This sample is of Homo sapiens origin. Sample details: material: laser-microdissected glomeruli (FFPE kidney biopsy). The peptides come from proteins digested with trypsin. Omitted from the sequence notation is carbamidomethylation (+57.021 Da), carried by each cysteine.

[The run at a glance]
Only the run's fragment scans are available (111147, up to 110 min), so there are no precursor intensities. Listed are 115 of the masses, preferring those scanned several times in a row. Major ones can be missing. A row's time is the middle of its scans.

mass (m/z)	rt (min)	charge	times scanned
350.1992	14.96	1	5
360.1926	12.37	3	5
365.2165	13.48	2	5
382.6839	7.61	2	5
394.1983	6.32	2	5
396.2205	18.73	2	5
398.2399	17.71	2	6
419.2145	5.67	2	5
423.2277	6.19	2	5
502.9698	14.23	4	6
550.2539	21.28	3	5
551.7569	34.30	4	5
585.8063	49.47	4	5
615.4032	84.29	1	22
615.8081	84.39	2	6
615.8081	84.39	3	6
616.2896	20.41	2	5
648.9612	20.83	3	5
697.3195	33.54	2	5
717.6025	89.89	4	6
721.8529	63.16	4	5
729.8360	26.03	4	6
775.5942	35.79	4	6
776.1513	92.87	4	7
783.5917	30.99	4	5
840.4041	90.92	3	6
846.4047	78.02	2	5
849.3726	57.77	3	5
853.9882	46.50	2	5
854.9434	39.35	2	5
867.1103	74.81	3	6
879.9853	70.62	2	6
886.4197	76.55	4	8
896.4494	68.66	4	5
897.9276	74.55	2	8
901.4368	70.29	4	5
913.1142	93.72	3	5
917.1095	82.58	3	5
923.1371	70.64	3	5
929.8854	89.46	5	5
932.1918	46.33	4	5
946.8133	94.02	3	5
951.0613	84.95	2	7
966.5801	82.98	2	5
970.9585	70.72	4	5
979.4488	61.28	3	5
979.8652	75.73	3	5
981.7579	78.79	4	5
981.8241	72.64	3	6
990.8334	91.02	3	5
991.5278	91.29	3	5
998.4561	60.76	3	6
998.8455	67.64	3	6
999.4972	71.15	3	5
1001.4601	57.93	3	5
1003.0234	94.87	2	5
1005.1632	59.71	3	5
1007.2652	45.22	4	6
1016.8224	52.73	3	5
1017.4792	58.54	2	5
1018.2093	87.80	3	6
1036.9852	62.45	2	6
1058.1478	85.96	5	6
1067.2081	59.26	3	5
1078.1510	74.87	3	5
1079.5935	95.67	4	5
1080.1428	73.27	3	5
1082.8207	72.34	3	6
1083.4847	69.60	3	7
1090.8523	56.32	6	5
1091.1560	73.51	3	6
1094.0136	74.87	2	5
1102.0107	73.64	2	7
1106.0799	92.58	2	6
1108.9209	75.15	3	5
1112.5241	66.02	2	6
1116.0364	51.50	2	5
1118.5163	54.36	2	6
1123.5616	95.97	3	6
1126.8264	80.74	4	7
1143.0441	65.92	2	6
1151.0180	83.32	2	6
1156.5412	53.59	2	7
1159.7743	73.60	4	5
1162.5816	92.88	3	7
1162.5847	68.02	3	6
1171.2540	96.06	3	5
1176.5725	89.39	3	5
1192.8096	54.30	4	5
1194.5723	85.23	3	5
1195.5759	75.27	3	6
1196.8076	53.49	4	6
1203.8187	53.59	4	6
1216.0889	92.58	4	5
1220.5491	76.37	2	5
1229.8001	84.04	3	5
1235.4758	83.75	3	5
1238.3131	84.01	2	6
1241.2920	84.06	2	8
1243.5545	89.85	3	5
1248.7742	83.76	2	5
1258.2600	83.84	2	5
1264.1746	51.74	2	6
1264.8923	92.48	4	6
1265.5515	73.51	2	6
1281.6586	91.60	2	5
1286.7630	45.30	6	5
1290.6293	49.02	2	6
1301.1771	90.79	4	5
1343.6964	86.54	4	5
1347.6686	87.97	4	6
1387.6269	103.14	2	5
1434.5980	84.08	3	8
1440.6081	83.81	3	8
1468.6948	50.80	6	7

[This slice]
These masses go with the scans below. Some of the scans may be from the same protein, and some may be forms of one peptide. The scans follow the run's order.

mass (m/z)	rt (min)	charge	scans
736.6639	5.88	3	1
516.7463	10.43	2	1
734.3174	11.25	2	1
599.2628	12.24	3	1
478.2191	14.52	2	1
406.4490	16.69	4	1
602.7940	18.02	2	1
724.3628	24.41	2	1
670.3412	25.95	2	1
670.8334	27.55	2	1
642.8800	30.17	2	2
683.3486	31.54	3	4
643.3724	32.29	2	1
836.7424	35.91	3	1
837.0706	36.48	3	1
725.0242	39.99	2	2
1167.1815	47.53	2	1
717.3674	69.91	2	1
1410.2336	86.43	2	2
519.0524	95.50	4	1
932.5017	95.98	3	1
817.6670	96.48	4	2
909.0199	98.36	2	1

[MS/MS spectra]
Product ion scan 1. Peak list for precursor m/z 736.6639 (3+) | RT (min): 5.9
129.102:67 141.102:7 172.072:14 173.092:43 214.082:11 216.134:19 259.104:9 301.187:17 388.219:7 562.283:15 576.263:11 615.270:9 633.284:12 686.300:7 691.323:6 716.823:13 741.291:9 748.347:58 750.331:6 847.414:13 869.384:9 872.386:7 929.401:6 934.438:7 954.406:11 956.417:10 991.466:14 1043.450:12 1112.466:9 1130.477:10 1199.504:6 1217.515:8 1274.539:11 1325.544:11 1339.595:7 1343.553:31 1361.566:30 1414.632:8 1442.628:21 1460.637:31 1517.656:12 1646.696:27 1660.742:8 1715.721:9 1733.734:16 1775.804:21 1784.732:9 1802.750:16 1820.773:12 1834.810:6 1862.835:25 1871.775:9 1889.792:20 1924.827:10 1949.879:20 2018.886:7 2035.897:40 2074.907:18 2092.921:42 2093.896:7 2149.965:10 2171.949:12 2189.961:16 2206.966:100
Labelled peaks: y4 (562.283); y5 (691.323); y6 (748.347); b14-H2O++ (750.331); b7 (847.414); y12 (1361.566); b13-H2O (1442.628); b13 (1460.637); b14 (1517.656); b15 (1646.696)
Candidates, best first:
- KVDRCTSNPCANGGQ[+0.9840]CLNR (very weak, 25%)
Protein: Delta-like protein 4 (DLL4, Q9NR61), if the peptide is right

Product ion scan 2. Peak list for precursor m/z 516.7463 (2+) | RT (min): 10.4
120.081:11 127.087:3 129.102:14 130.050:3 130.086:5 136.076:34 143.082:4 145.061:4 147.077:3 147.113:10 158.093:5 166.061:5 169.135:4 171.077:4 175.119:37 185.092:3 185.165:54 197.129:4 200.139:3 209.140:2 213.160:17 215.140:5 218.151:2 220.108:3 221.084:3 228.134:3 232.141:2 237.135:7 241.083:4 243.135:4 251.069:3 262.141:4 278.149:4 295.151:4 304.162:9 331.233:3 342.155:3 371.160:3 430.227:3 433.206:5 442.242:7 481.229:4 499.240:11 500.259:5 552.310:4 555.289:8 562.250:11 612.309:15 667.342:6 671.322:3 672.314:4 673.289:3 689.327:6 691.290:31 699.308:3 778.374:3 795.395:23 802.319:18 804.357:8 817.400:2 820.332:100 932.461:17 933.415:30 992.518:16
Labelled peaks: y1-NH3 (158.093); y1 (175.119); a2 (185.165); b2 (213.160); internal LE-CO (215.140); internal LE (243.135); y2 (304.162); y3 (433.206); y4 (562.250); y5 (691.290); y6-H2O (802.319); y6 (820.332); y7 (933.415)
Candidates, best first:
- VLEEEEQ[+0.9840]R (very strong, 99%)
Protein: Caldesmon (CALD1, Q05682)

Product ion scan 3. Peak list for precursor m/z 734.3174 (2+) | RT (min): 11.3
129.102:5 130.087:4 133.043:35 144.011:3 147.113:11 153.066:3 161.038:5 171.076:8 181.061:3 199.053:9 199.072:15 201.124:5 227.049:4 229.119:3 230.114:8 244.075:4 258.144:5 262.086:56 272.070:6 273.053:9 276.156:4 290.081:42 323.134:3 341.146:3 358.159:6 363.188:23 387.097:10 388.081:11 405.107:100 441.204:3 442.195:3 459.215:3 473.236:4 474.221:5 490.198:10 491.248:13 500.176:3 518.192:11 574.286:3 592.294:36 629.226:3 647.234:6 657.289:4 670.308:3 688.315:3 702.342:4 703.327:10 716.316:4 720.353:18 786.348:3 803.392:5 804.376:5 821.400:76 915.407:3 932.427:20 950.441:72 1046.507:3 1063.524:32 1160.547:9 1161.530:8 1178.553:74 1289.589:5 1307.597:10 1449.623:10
Labelled peaks: y1-H2O (129.102); y1-NH3 (130.087); a1 (133.043); y1 (147.113); internal DL-CO (201.124); internal DL (229.119); internal TQ (230.114); y2-H2O (258.144); a2 (262.086); b2-H2O (272.070); y2 (276.156); b2 (290.081); internal EDL (358.159); y3 (363.188); b3-H2O (387.097); b3 (405.107); y4-H2O (473.236); y4-NH3 (474.221); a4 (490.198); y4 (491.248); b4-H2O (500.176); b4 (518.192); y5-H2O (574.286); y5 (592.294); b5-H2O (629.226); b5 (647.234); y6-H2O (702.342); y6-NH3 (703.327); y6 (720.353); y7-H2O (803.392); y7-NH3 (804.376); y7 (821.400); y8-H2O (932.427); y8 (950.441); y9-NH3 (1046.507); y9 (1063.524); y10-H2O (1160.547); y10-NH3 (1161.530); y10 (1178.553); y11-H2O (1289.589); y11 (1307.597)
Candidates, best first:
- CEDLETQTQSEK (very strong, 99%)
Protein: Podocalyxin (PODXL, O00592)

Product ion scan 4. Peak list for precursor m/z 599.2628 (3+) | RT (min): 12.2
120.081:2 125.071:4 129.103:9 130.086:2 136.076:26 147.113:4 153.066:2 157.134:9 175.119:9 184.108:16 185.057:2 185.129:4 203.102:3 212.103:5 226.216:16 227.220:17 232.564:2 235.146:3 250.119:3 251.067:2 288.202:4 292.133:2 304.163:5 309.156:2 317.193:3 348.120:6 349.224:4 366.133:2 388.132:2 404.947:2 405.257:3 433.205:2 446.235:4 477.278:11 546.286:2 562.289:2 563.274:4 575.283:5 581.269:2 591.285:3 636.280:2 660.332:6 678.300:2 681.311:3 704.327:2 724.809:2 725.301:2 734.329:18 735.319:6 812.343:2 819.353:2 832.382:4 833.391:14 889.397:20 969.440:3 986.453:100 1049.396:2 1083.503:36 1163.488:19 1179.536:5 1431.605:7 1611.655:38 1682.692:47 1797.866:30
Labelled peaks: imm. Y (136.076); a2 (157.134); y1 (175.119); b2 (185.129); y3 (317.193); y4 (446.235); y5 (575.283); y6 (704.327); y12++ (724.809); y7 (819.353); y9 (1049.396); y13 (1611.655); y14 (1682.692)
Candidates, best first:
- IAYQRN[+0.9840]DDDEEEAAR (weak, 60%)
- IAYQ[+0.9840]RNDDDEEEAAR (very weak, 30%)
- IAYQR[+0.9840]NDDDEEEAAR (very weak, 5%)
Protein: Caldesmon (CALD1, Q05682)

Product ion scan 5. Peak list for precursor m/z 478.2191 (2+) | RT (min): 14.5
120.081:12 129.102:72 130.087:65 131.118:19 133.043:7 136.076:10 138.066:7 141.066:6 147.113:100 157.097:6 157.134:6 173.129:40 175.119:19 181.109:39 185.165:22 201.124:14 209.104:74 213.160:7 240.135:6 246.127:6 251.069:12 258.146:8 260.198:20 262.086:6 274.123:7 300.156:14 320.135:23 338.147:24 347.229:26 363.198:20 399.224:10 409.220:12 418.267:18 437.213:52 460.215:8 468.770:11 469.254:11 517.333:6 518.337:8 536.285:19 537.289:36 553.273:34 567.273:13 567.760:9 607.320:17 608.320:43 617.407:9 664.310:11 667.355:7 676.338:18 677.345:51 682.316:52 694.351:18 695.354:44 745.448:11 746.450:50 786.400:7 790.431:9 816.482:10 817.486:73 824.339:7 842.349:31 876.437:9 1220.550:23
Labelled peaks: imm. F (120.081); imm. C(cam) (133.043); y1 (175.119); a2 (246.127); b2 (274.123); y3 (409.220); y5 (553.273); y6-H2O (664.310); y6 (682.316); y7-H2O (824.339); y7 (842.349)
Candidates, best first:
- LCEGSSFR (strong, 90%)
Protein: Engulfment and cell motility protein 2 (ELMO2, Q96JJ3)
Probable second peptide in the scan: HAEVVASIK [z=2] - y1 (147.113); b2 (209.104); y2 (260.198); b3 (338.147); y3 (347.229); y4 (418.267); b4 (437.213); y5 (517.333); b5 (536.285); b6 (607.320); b7 (694.351); y7 (745.448); y8 (816.482)

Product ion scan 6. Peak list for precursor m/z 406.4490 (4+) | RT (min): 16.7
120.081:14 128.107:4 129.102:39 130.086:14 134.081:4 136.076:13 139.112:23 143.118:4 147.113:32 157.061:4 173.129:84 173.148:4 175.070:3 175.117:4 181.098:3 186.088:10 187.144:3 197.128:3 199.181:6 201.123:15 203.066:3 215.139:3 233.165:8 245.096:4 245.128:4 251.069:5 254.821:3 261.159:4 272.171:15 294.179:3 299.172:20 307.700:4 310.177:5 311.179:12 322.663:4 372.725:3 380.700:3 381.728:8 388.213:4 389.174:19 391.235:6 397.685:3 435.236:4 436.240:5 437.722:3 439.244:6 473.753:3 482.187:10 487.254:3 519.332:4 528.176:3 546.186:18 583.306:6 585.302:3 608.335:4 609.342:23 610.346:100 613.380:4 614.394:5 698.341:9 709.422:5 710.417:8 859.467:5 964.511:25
Labelled peaks: imm. F (120.081); y1-H2O (129.102); y1-NH3 (130.086); y1 (147.113); b2-CH4SO (181.098); b2 (245.096); y6+++ (254.821); y2 (294.179); y6-H2O++ (372.725); y6++ (381.728); y3 (391.235); y7++ (439.244); y8-H2O++ (473.753); b5-CH4SO (482.187); internal DDKK (487.254); y4 (519.332); b5-H2O (528.176); b5 (546.186); y7-H2O (859.467); y8 (964.511)
Candidates, best first:
- M[+15.9949]PEDGLSDDKKPFK (very strong, 99%)
Protein: Caldesmon (CALD1, Q05682)

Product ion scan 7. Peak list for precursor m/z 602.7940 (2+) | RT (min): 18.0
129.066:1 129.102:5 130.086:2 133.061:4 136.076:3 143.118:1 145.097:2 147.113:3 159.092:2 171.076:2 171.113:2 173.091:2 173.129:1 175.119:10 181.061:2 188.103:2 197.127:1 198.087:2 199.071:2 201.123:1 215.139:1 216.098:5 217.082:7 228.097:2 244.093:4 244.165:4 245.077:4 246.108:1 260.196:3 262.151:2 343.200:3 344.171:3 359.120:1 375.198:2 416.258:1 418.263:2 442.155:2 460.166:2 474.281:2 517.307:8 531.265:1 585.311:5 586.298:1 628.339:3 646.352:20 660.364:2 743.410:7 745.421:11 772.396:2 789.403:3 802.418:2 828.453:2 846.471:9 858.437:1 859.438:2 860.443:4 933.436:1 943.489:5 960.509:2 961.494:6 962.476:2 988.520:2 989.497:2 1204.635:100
Labelled peaks: y1 (175.119); a2 (217.082); b2 (245.077); internal TLQ (343.200); b3 (359.120); y3 (416.258); b4-H2O (442.155); b4 (460.166); y4 (517.307); y5-H2O (628.339); y5 (646.352); y6 (745.421); y7-H2O (828.453); y7 (846.471); y8-NH3 (943.489); y8 (960.509)
Candidates, best first:
- DQ[+0.9840]NTVETLQR (moderate, 65%)
- DQN[+0.9840]TVETLQR (very weak, 35%)
Protein: Spectrin beta chain, non-erythrocytic 1 (SPTBN1, Q01082)

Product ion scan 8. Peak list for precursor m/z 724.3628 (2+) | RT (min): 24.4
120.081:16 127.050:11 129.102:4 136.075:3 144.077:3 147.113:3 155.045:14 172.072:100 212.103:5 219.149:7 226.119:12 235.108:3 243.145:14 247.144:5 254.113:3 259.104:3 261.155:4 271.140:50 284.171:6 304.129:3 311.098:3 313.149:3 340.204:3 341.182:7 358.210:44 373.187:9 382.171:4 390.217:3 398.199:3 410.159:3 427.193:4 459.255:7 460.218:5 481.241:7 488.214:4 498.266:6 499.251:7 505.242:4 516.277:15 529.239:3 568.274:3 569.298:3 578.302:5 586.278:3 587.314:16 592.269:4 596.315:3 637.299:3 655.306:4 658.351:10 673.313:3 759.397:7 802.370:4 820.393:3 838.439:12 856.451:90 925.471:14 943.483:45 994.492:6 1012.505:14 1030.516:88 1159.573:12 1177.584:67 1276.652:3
Labelled peaks: imm. F (120.081); y1-H2O (129.102); a2 (144.077); y1 (147.113); b2-NH3 (155.045); b2 (172.072); internal PN (212.103); internal VF-CO (219.149); internal FS (235.108); a3 (243.145); internal VF (247.144); b3-NH3 (254.113); y2 (261.155); b3 (271.140); internal TPN (313.149); y3-NH3 (341.182); y3 (358.210); y4 (459.255); b5-NH3 (488.214); y5-H2O (498.266); y5-NH3 (499.251); b5 (505.242); y5 (516.277); y6-H2O (569.298); y6 (587.314); b6 (592.269); y7 (658.351); y8 (759.397); y9-H2O (838.439); y9 (856.451); y10-H2O (925.471); y10 (943.483); y11-H2O (1012.505); y11 (1030.516); y12-H2O (1159.573); y12 (1177.584); y13 (1276.652)
Candidates, best first:
- GNVFSSPTAAGTPNK (very strong, 99%)
Protein: Caldesmon (CALD1, Q05682)

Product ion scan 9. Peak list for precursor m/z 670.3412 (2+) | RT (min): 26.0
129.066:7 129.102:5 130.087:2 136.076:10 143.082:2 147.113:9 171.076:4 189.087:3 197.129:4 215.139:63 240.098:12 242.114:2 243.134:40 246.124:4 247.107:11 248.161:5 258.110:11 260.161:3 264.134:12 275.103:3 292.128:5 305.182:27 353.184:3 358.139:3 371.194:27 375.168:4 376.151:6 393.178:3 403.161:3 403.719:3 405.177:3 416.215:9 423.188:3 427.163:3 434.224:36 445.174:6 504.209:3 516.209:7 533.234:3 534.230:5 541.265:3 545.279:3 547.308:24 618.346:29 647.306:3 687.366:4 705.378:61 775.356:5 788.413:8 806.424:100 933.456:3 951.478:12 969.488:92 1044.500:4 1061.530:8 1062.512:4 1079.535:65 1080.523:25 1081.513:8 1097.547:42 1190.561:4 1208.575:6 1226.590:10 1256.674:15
Labelled peaks: y1-H2O (129.102); y1-NH3 (130.087); imm. Y (136.076); y1 (147.113); internal TS-H2O (171.076); internal TS (189.087); a2 (215.139); internal EQ-H2O (240.098); b2 (243.134); y2 (248.161); internal EQ (258.110); internal QY-CO (264.134); internal QY (292.128); y3 (305.182); b3-H2O (353.184); b3 (371.194); internal QYT-H2O (375.168); internal QYT (393.178); y8++ (403.719); y4-H2O (416.215); internal YTSA (423.188); y4 (434.224); y5 (547.308); y6 (618.346); y7-H2O (687.366); y7 (705.378); b7-H2O (775.356); y8-H2O (788.413); y8 (806.424); y9-H2O (951.478); y9 (969.488); y10-H2O (1079.535); y10-NH3 (1080.523); y10 (1097.547); y11-H2O (1208.575); y11 (1226.590)
Candidates, best first:
- LEQYTSAIEGTK (very strong, 99%)
Protein: Caldesmon (CALD1, Q05682)

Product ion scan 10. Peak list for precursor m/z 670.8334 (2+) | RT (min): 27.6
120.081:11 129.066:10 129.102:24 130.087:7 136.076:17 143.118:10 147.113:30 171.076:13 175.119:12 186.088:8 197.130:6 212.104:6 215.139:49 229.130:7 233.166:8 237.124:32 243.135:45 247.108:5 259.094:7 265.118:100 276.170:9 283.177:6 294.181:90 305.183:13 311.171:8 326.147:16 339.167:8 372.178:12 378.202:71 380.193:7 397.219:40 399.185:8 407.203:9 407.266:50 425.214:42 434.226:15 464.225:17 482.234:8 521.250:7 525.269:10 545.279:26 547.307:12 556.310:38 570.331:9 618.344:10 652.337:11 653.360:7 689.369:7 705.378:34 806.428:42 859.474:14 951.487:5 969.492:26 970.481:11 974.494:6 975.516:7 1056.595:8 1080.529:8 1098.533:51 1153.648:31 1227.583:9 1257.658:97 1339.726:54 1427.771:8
Compared with scan 9, the neutral mass is about 0.98 Da heavier. Recurring here: scan 9's y1, y3, y4, y5, y6, y7, y8 and y9. Shifted by that mass: that scan's b3 to 372.178, y10 to 1098.533, y11 to 1227.583.
Labelled peaks: y1-H2O (129.102); y1-NH3 (130.087); imm. Y (136.076); y1 (147.113); a2 (215.139); b2 (243.135); y3 (305.183); b3 (372.178); y4 (434.226); y5 (547.307); y6 (618.344); y7 (705.378); y8 (806.428); y9-H2O (951.487); y9 (969.492); y10-H2O (1080.529); y10 (1098.533); y11 (1227.583)
Candidates, best first:
- LEQ[+0.9840]YTSAIEGTK (very strong, 99%)
Protein: Caldesmon (CALD1, Q05682)

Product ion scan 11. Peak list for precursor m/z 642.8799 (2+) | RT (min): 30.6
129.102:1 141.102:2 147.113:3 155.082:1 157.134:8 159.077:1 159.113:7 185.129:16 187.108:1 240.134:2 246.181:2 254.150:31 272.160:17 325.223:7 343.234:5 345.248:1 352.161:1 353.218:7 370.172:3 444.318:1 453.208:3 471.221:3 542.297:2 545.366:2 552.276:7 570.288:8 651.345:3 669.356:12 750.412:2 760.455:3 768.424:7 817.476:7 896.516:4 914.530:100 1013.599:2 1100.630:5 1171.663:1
Labelled peaks: y1-H2O (129.102); y1 (147.113); internal PG (155.082); a2 (157.134); internal AS (159.077); internal SV-CO (159.113); b2 (185.129); internal SV (187.108); y2 (246.181); b3-H2O (254.150); b3 (272.160); y3 (345.248); b4-H2O (353.218); internal PGSQ (370.172); y4 (444.318); internal PGSQT (471.221); y5 (545.366); internal PGSQTV (570.288); y7 (760.455); y8 (817.476); y9-H2O (896.516); y9 (914.530); y10 (1013.599); y11 (1100.630); y12 (1171.663)
Candidates, best first:
- LASVPGSQTVVVK (very strong, 99%)
Protein: Podocalyxin (PODXL, O00592)

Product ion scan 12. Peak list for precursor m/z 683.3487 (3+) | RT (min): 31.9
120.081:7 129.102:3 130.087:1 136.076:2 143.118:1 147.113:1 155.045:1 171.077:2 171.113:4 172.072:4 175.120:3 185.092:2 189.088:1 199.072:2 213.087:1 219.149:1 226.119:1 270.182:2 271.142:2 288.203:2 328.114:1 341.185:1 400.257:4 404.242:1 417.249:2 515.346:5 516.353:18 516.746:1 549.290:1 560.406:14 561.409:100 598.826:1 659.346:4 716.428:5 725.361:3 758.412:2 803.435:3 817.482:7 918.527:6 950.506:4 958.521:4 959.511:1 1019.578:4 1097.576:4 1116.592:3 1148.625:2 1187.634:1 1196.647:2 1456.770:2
Against scan 8, this peptide measures about 600.31 Da heavier. Shared peaks include scan 8's b2, b3 and y1. Moved by the same mass: scan 8's y3 to 958.521 (y9 here), y5 to 1116.592 (y11 here), y6 to 1187.634 (y12 here), y9 to 1456.770 (y15 here).
Labelled peaks: imm. F (120.081); y1-H2O (129.102); y1-NH3 (130.087); y1 (147.113); b2-NH3 (155.045); b2 (172.072); b3 (271.142); y9 (958.521); y11 (1116.592); y12 (1187.634); y15 (1456.770)
Candidates, best first:
- GNVFSSPTAAGTPN[+0.9840]KETAGLK (moderate, 75%)
Protein: Caldesmon (CALD1, Q05682), if the peptide is right

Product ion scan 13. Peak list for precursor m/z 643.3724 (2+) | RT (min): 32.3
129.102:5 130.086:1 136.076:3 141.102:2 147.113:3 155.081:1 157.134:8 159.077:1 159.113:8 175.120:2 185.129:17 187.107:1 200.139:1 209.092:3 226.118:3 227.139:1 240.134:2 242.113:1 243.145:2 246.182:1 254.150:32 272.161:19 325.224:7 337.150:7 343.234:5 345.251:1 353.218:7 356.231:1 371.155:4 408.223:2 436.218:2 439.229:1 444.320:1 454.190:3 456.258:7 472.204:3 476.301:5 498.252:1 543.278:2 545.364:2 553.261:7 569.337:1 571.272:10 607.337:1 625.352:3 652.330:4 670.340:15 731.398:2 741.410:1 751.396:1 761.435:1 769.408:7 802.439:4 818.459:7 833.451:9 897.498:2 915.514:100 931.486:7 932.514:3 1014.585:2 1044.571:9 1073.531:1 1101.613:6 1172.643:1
Compared with scan 11, this peptide measures about 0.98 Da heavier. Shared peaks include scan 11's b2, b3, y1, y2, y3, y4 and y5. Shifted by that mass: scan 11's y7 to 761.435, y8 to 818.459, y9 to 915.514, y10 to 1014.585, y11 to 1101.613.
Labelled peaks: y1-H2O (129.102); y1-NH3 (130.086); y1 (147.113); internal PG (155.081); a2 (157.134); internal AS (159.077); internal SV-CO (159.113); b2 (185.129); internal SV (187.107); internal PGS (242.113); y2 (246.182); b3-H2O (254.150); b3 (272.161); y3 (345.251); b4-H2O (353.218); internal PGSQ[+0.9840] (371.155); y4 (444.320); internal PGSQ[+0.9840]T (472.204); y5 (545.364); internal PGSQ[+0.9840]TV (571.272); y7 (761.435); y8 (818.459); y9-H2O (897.498); y9 (915.514); y10 (1014.585); y11 (1101.613); y12 (1172.643)
Candidates, best first:
- LASVPGSQ[+0.9840]TVVVK (strong, 95%)
Protein: Podocalyxin (PODXL, O00592)

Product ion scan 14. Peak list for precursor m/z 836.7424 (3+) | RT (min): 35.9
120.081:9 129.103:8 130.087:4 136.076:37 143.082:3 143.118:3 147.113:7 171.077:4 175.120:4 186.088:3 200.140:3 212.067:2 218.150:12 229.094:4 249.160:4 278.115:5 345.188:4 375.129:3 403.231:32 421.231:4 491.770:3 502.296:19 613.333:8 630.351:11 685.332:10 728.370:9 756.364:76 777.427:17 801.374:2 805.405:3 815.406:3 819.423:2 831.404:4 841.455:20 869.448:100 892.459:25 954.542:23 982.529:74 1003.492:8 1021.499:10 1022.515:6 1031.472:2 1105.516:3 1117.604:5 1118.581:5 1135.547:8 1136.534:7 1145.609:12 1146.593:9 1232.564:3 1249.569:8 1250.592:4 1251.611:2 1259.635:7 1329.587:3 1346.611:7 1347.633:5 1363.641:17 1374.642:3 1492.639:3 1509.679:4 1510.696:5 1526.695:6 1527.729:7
Labelled peaks: imm. F (120.081); y1-H2O (129.103); y1-NH3 (130.087); imm. Y (136.076); y1 (147.113); b2-H2O (171.077); internal NA (186.088); y2-H2O (200.140); y2 (218.150); internal NN (229.094); internal YN (278.115); b3 (345.188); y4 (403.231); b9++ (491.770); y5 (502.296); y6-NH3 (613.333); y6 (630.351); b6 (685.332); a7 (728.370); b7 (756.364); y7 (777.427); a8 (841.455); b8 (869.448); y8 (892.459); a9 (954.542); b9 (982.529); y9-H2O (1003.492); y9 (1021.499); a10 (1117.604); y10 (1135.547); b10 (1145.609); y11-NH3 (1232.564); y11 (1249.569); b11 (1259.635); y12-NH3 (1346.611); y12 (1363.641); y13-NH3 (1509.679); y13 (1526.695)
Candidates, best first:
- TSRPENAIIYNNNEDFQVGQAK (very strong, 99%)
Protein: Transketolase (TKT, P29401)

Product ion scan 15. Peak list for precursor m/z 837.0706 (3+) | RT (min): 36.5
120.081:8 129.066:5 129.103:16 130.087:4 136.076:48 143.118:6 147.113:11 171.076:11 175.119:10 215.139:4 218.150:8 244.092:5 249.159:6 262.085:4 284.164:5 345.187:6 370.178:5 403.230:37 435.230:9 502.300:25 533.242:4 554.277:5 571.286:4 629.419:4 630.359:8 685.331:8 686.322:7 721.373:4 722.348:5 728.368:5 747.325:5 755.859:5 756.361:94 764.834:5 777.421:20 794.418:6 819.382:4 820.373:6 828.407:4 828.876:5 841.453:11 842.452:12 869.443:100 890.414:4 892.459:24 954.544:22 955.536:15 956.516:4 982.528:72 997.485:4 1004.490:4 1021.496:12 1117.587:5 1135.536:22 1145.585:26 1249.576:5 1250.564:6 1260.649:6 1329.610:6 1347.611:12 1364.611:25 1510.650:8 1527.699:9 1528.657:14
Compared with scan 14, the neutral mass is about 0.98 Da heavier. Shared peaks include scan 14's y2, y4, y5, y6, y7, y8, y9 and y10. Shifted by that mass: that scan's y11 to 1250.564, y12 to 1364.611, y13 to 1527.699.
Labelled peaks: imm. F (120.081); y1-H2O (129.103); y1-NH3 (130.087); imm. Y (136.076); y1 (147.113); b2-H2O (171.076); y2 (218.150); internal EN (244.092); b3 (345.187); b7-NH3++ (370.178); y4 (403.230); b8++ (435.230); y5 (502.300); b5 (571.286); y6 (630.359); b6 (685.331); y19+++ (722.348); a7 (728.368); b7 (756.361); y7 (777.421); a8 (841.453); a8 13C (842.452); b8 (869.443); y8 (892.459); a9 (954.544); b9 (982.528); y9 (1021.496); y10 (1135.536); b10 (1145.585); y11 (1250.564); y12 (1364.611); y13-NH3 (1510.650); y13 (1527.699)
Candidates, best first:
- TSRPENAIIYNN[+0.9840]NEDFQVGQAK (moderate, 80%)
- TSRPENAIIYN[+0.9840]NNEDFQVGQAK (very weak, 15%)
- TSRPENAIIYNNN[+0.9840]EDFQVGQAK (very weak, 5%)
Protein: Transketolase (TKT, P29401)

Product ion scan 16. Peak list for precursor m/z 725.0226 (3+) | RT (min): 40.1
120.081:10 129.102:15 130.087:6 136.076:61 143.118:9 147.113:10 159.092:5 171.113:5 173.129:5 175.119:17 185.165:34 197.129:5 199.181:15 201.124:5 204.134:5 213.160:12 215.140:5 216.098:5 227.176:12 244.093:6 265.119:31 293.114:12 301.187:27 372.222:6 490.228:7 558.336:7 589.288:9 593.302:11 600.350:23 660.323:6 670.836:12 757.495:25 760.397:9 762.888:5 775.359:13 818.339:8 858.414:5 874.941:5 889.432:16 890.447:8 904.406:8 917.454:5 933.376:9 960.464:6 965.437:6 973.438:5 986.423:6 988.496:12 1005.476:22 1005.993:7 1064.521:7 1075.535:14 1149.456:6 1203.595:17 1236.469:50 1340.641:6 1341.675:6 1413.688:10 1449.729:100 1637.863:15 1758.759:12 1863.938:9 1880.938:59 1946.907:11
Labelled peaks: imm. Y (136.076); y1 (175.119); a2 (265.119); b2 (293.114); y5 (558.336); y11-H2O++ (593.302); y12++ (670.836); y7 (760.397); y14++ (762.888); y16-H2O++ (874.941); y8 (889.432); y9 (988.496); y10 (1075.535); y11 (1203.595); y12 (1340.641); b12 (1413.688); y15 (1637.863); y17-NH3 (1863.938); y17 (1880.938)
Candidates, best first:
- YENELALHQSVESDVNGLR (very strong, 99%)

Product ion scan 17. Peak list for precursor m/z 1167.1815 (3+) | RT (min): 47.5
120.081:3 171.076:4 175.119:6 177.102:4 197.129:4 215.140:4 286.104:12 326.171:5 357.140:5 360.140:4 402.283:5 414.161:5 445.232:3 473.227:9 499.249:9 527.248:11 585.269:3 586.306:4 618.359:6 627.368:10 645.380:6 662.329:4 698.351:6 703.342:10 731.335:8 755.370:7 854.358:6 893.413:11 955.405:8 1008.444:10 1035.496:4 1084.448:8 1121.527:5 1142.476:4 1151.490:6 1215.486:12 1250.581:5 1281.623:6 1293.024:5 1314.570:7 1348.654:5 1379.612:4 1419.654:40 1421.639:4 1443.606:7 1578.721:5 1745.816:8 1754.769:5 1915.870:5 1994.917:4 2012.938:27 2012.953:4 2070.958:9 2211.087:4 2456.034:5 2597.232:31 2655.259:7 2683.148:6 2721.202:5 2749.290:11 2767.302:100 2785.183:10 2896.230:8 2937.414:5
Labelled peaks: b2-H2O (197.129); b2 (215.140); b3-H2O (326.171); a4 (445.232); b4 (473.227); b5 (586.306); y7 (854.358); y8 (955.405); y9 (1084.448); y19++ (1142.476); y10-CH4SO (1151.490); y10 (1215.486); y22++ (1293.024); y11 (1314.570); b12 (1379.612); y12 (1443.606); y15 (1754.769); y21 (2456.034); y24-CH4SO (2721.202); y24 (2785.183); y25-H2O (2896.230)
Candidates, best first:
- LTEELQ[+0.9840]TVEN[+0.9840]GYHDNPTLEVMETSSEM[+15.9949]QEK (moderate, 75%)
- LTEELQTVEN[+0.9840]GYHDNPTLEVMETSSEM[+15.9949]QEK via the M+1 peak (very weak, 15%)
Protein: Podocalyxin (PODXL, O00592)

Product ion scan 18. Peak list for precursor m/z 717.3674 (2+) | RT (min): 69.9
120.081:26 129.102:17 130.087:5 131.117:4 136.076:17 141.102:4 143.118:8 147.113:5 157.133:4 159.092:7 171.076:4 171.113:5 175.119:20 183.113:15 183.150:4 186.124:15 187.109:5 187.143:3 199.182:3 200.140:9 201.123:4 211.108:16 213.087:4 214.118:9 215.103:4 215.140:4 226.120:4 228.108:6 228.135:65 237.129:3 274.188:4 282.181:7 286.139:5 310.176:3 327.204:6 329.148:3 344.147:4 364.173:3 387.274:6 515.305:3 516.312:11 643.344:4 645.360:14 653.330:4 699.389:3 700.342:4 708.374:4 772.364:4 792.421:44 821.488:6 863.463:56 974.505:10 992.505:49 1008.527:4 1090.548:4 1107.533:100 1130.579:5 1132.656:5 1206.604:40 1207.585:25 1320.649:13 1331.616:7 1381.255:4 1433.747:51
Labelled peaks: imm. F (120.081); y1 (175.119); internal NV-CO (186.124); internal VD-CO (187.109); a2 (200.140); b2-NH3 (211.108); internal NV (214.118); internal VD (215.103); b2 (228.135); y2 (274.188); b3-NH3 (310.176); b3 (327.204); internal NVD (329.148); internal VDE (344.147); y3 (387.274); y4 (516.312); y5 (645.360); y6 (792.421); y7 (863.463); y8-H2O (974.505); y8 (992.505); y9 (1107.533); y10 (1206.604); y11 (1320.649)
Candidates, best first:
- LNVDEAFEQ[+0.9840]LVR (very strong, 99%)
Protein: Ras-related protein R-Ras (RRAS, P10301)

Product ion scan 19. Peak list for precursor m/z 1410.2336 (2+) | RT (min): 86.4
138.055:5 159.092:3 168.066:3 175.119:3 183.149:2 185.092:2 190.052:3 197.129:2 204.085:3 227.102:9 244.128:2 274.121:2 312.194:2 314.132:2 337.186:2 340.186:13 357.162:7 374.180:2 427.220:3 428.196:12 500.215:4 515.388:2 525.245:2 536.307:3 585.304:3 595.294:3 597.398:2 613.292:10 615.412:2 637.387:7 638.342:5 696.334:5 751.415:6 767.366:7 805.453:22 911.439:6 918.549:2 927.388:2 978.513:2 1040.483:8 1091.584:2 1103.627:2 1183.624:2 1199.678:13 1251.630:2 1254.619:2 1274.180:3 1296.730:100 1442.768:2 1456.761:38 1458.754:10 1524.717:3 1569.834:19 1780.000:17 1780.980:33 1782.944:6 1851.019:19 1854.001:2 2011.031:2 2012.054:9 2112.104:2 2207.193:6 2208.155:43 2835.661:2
Labelled peaks: imm. W (159.092); y1 (175.119); internal SP (185.092); internal PV (197.129); internal PE (227.102); b2 (274.121); internal IPT (312.194); internal PEL (340.186); internal PVC (357.162); internal SPEL (427.220); internal PVCA (428.196); b4 (500.215); internal PVCAP (525.245); internal PELPV (536.307); a5 (585.304); b5-H2O (595.294); b5 (613.292); internal PELPVC (696.334); y7 (805.453); y8 (918.549); b9 (1040.483); y11 (1199.678); y12 (1296.730); y13 (1456.761); y14 (1569.834); y16 (1780.000); y17 (1851.019); y18 (2011.031); b19 (2112.104); y20 (2207.193)
Candidates, best first:
- WSPELPVCAPIICPPPSIPTFATLR (very strong, 99%)
Protein: Beta-2-glycoprotein 1 (APOH, P02749)

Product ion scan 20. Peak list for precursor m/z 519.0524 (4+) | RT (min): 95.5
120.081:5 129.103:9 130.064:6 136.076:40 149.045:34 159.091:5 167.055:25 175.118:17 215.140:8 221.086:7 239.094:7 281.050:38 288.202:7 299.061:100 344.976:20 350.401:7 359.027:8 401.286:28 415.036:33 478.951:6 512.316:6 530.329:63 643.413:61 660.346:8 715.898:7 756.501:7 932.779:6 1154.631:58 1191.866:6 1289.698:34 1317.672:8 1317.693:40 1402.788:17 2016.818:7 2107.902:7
Labelled peaks: imm. Y (136.076); imm. W (159.091); y1 (175.118); y2 (288.202); y3 (401.286); y4-H2O (512.316); y4 (530.329); y5 (643.413); b11++ (715.898); y6 (756.501); b9 (1154.631); a10 (1289.698); b10 (1317.693)
Candidates, best first:
- KDNVIRLWEYLLELLR (strong, 90%)
Protein: Spectrin beta chain, non-erythrocytic 1 (SPTBN1, Q01082)

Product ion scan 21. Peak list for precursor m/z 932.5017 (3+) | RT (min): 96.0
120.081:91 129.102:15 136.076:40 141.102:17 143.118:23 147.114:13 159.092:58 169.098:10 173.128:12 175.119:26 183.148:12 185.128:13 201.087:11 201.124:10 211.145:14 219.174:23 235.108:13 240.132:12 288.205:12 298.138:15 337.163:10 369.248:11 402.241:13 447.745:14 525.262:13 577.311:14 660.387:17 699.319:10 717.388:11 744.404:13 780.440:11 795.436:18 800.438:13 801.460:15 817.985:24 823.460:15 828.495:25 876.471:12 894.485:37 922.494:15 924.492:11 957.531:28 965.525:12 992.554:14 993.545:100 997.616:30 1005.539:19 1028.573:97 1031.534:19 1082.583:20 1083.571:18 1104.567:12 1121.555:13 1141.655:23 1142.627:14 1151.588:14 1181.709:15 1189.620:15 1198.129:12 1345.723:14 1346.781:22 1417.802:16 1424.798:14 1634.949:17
Labelled peaks: imm. F (120.081); imm. Y (136.076); internal AP-CO (141.102); imm. W (159.092); internal AP (169.098); y1 (175.119); internal PI-CO (183.148); internal LA (185.128); internal AE (201.087); internal PI (211.145); internal YA (235.108); y2 (288.205); b4 (337.163); y3 (402.241); b9++ (447.745); b7 (660.387); y15-NH3++ (800.438); b8 (823.460); y7 (828.495); b9-H2O (876.471); b9 (894.485); y8 (957.531); b10 (993.545); y9 (1028.573); y10 (1141.655); y12 (1345.723)
Candidates, best first:
- GHAAPILYAVWAEAGFLAEAELLNLR (very strong, 99%)
Protein: Transketolase (TKT, P29401)

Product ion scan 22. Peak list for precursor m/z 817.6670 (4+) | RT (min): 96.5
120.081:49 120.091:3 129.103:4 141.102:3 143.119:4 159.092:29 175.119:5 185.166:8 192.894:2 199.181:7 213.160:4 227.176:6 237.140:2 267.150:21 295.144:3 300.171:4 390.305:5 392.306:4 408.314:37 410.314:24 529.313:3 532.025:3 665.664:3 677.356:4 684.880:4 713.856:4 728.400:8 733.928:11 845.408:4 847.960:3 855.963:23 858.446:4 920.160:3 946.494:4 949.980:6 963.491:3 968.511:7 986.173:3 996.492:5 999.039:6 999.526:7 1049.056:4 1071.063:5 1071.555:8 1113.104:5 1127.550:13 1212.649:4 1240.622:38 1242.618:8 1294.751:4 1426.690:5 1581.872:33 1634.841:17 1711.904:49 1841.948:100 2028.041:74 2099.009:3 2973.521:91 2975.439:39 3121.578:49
Labelled peaks: imm. F (120.081); imm. W (159.092); y1 (175.119); internal VI-CO (185.166); internal VI (213.160); a2 (267.150); b2 (295.144); internal LW (300.171); y4 (529.313); b11++ (713.856); y6 (728.400); y12++ (733.928); y14++ (855.963); b8 (996.492); y17++ (1071.063); b9 (1127.550); b10 (1240.622); b11 (1426.690); y13 (1581.872); y15 (1841.948); y16 (2028.041); y24 (2973.521)
Candidates, best first:
- FFSMVRDLMLWMEDVIRQIEAQEKPR (strong, 90%)
Protein: Spectrin beta chain, non-erythrocytic 1 (SPTBN1, Q01082)

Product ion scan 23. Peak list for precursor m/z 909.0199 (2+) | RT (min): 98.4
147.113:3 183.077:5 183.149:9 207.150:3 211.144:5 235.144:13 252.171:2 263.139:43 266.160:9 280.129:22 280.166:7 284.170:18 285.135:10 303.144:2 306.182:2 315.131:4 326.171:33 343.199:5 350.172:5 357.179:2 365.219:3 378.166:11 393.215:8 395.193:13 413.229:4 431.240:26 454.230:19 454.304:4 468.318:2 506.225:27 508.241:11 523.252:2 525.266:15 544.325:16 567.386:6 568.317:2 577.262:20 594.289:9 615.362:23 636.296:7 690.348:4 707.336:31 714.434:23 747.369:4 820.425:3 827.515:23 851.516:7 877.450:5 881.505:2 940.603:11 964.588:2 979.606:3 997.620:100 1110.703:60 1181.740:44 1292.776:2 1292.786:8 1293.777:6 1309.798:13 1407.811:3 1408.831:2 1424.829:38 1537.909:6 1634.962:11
Labelled peaks: nothing assigned
Candidates, best first: no reliable match

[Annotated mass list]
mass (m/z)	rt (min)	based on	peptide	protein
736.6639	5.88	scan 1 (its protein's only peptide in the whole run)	KVDRCTSNPCANGGQ[+0.9840]CLNR (only a guess)	DLL4, if the peptide is right (rests on one peptide)
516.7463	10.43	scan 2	VLEEEEQ[+0.9840]R	CALD1
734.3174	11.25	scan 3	CEDLETQTQSEK	PODXL
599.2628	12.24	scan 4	IAYQRN[+0.9840]DDDEEEAAR (site uncertain)	CALD1
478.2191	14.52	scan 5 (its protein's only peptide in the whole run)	LCEGSSFR	ELMO2 (rests on one peptide)
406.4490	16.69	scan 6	M[+15.9949]PEDGLSDDKKPFK	CALD1
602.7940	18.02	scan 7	DQ[+0.9840]NTVETLQR (site uncertain)	SPTBN1
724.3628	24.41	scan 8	GNVFSSPTAAGTPNK	CALD1
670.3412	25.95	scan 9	LEQYTSAIEGTK	CALD1
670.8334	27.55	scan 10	LEQ[+0.9840]YTSAIEGTK	CALD1
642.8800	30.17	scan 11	LASVPGSQTVVVK	PODXL
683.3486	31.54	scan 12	GNVFSSPTAAGTPN[+0.9840]KETAGLK (uncertain)	CALD1, if the peptide is right
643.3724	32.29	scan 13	LASVPGSQ[+0.9840]TVVVK	PODXL
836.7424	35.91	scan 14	TSRPENAIIYNNNEDFQVGQAK	TKT
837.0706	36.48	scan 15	TSRPENAIIYNN[+0.9840]NEDFQVGQAK (site uncertain)	TKT
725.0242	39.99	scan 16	YENELALHQSVESDVNGLR	-
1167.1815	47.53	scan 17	LTEELQ[+0.9840]TVEN[+0.9840]GYHDNPTLEVMETSSEM[+15.9949]QEK (uncertain)	PODXL
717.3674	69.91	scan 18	LNVDEAFEQ[+0.9840]LVR	RRAS
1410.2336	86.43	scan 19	WSPELPVCAPIICPPPSIPTFATLR	APOH
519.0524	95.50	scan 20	KDNVIRLWEYLLELLR	SPTBN1
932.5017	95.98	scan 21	GHAAPILYAVWAEAGFLAEAELLNLR	TKT
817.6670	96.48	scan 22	FFSMVRDLMLWMEDVIRQIEAQEKPR	SPTBN1
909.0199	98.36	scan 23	no label	-

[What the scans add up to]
- Scans 2, 4, 6, 8, 9 and 10: 5 peptides of Caldesmon (CALD1, Q05682). These scans cover residues 25-39, 578-585, 622-635, 679-690 and 719-733 of its 793 residues. Scan 12 may belong here too.
- Scans 3, 11, 13 and 17: 3 peptides of Podocalyxin (PODXL, O00592). These scans cover residues 344-355, 399-411 and 496-525 of its 558 residues.
- Scans 7, 20 and 22: 3 peptides of Spectrin beta chain, non-erythrocytic 1 (SPTBN1, Q01082). These scans cover residues 503-518, 1835-1844 and 1916-1941 of its 2364 residues.
- Scans 14, 15 and 21: 2 peptides of Transketolase (TKT, P29401). These scans cover residues 76-101 and 472-493 of its 623 residues.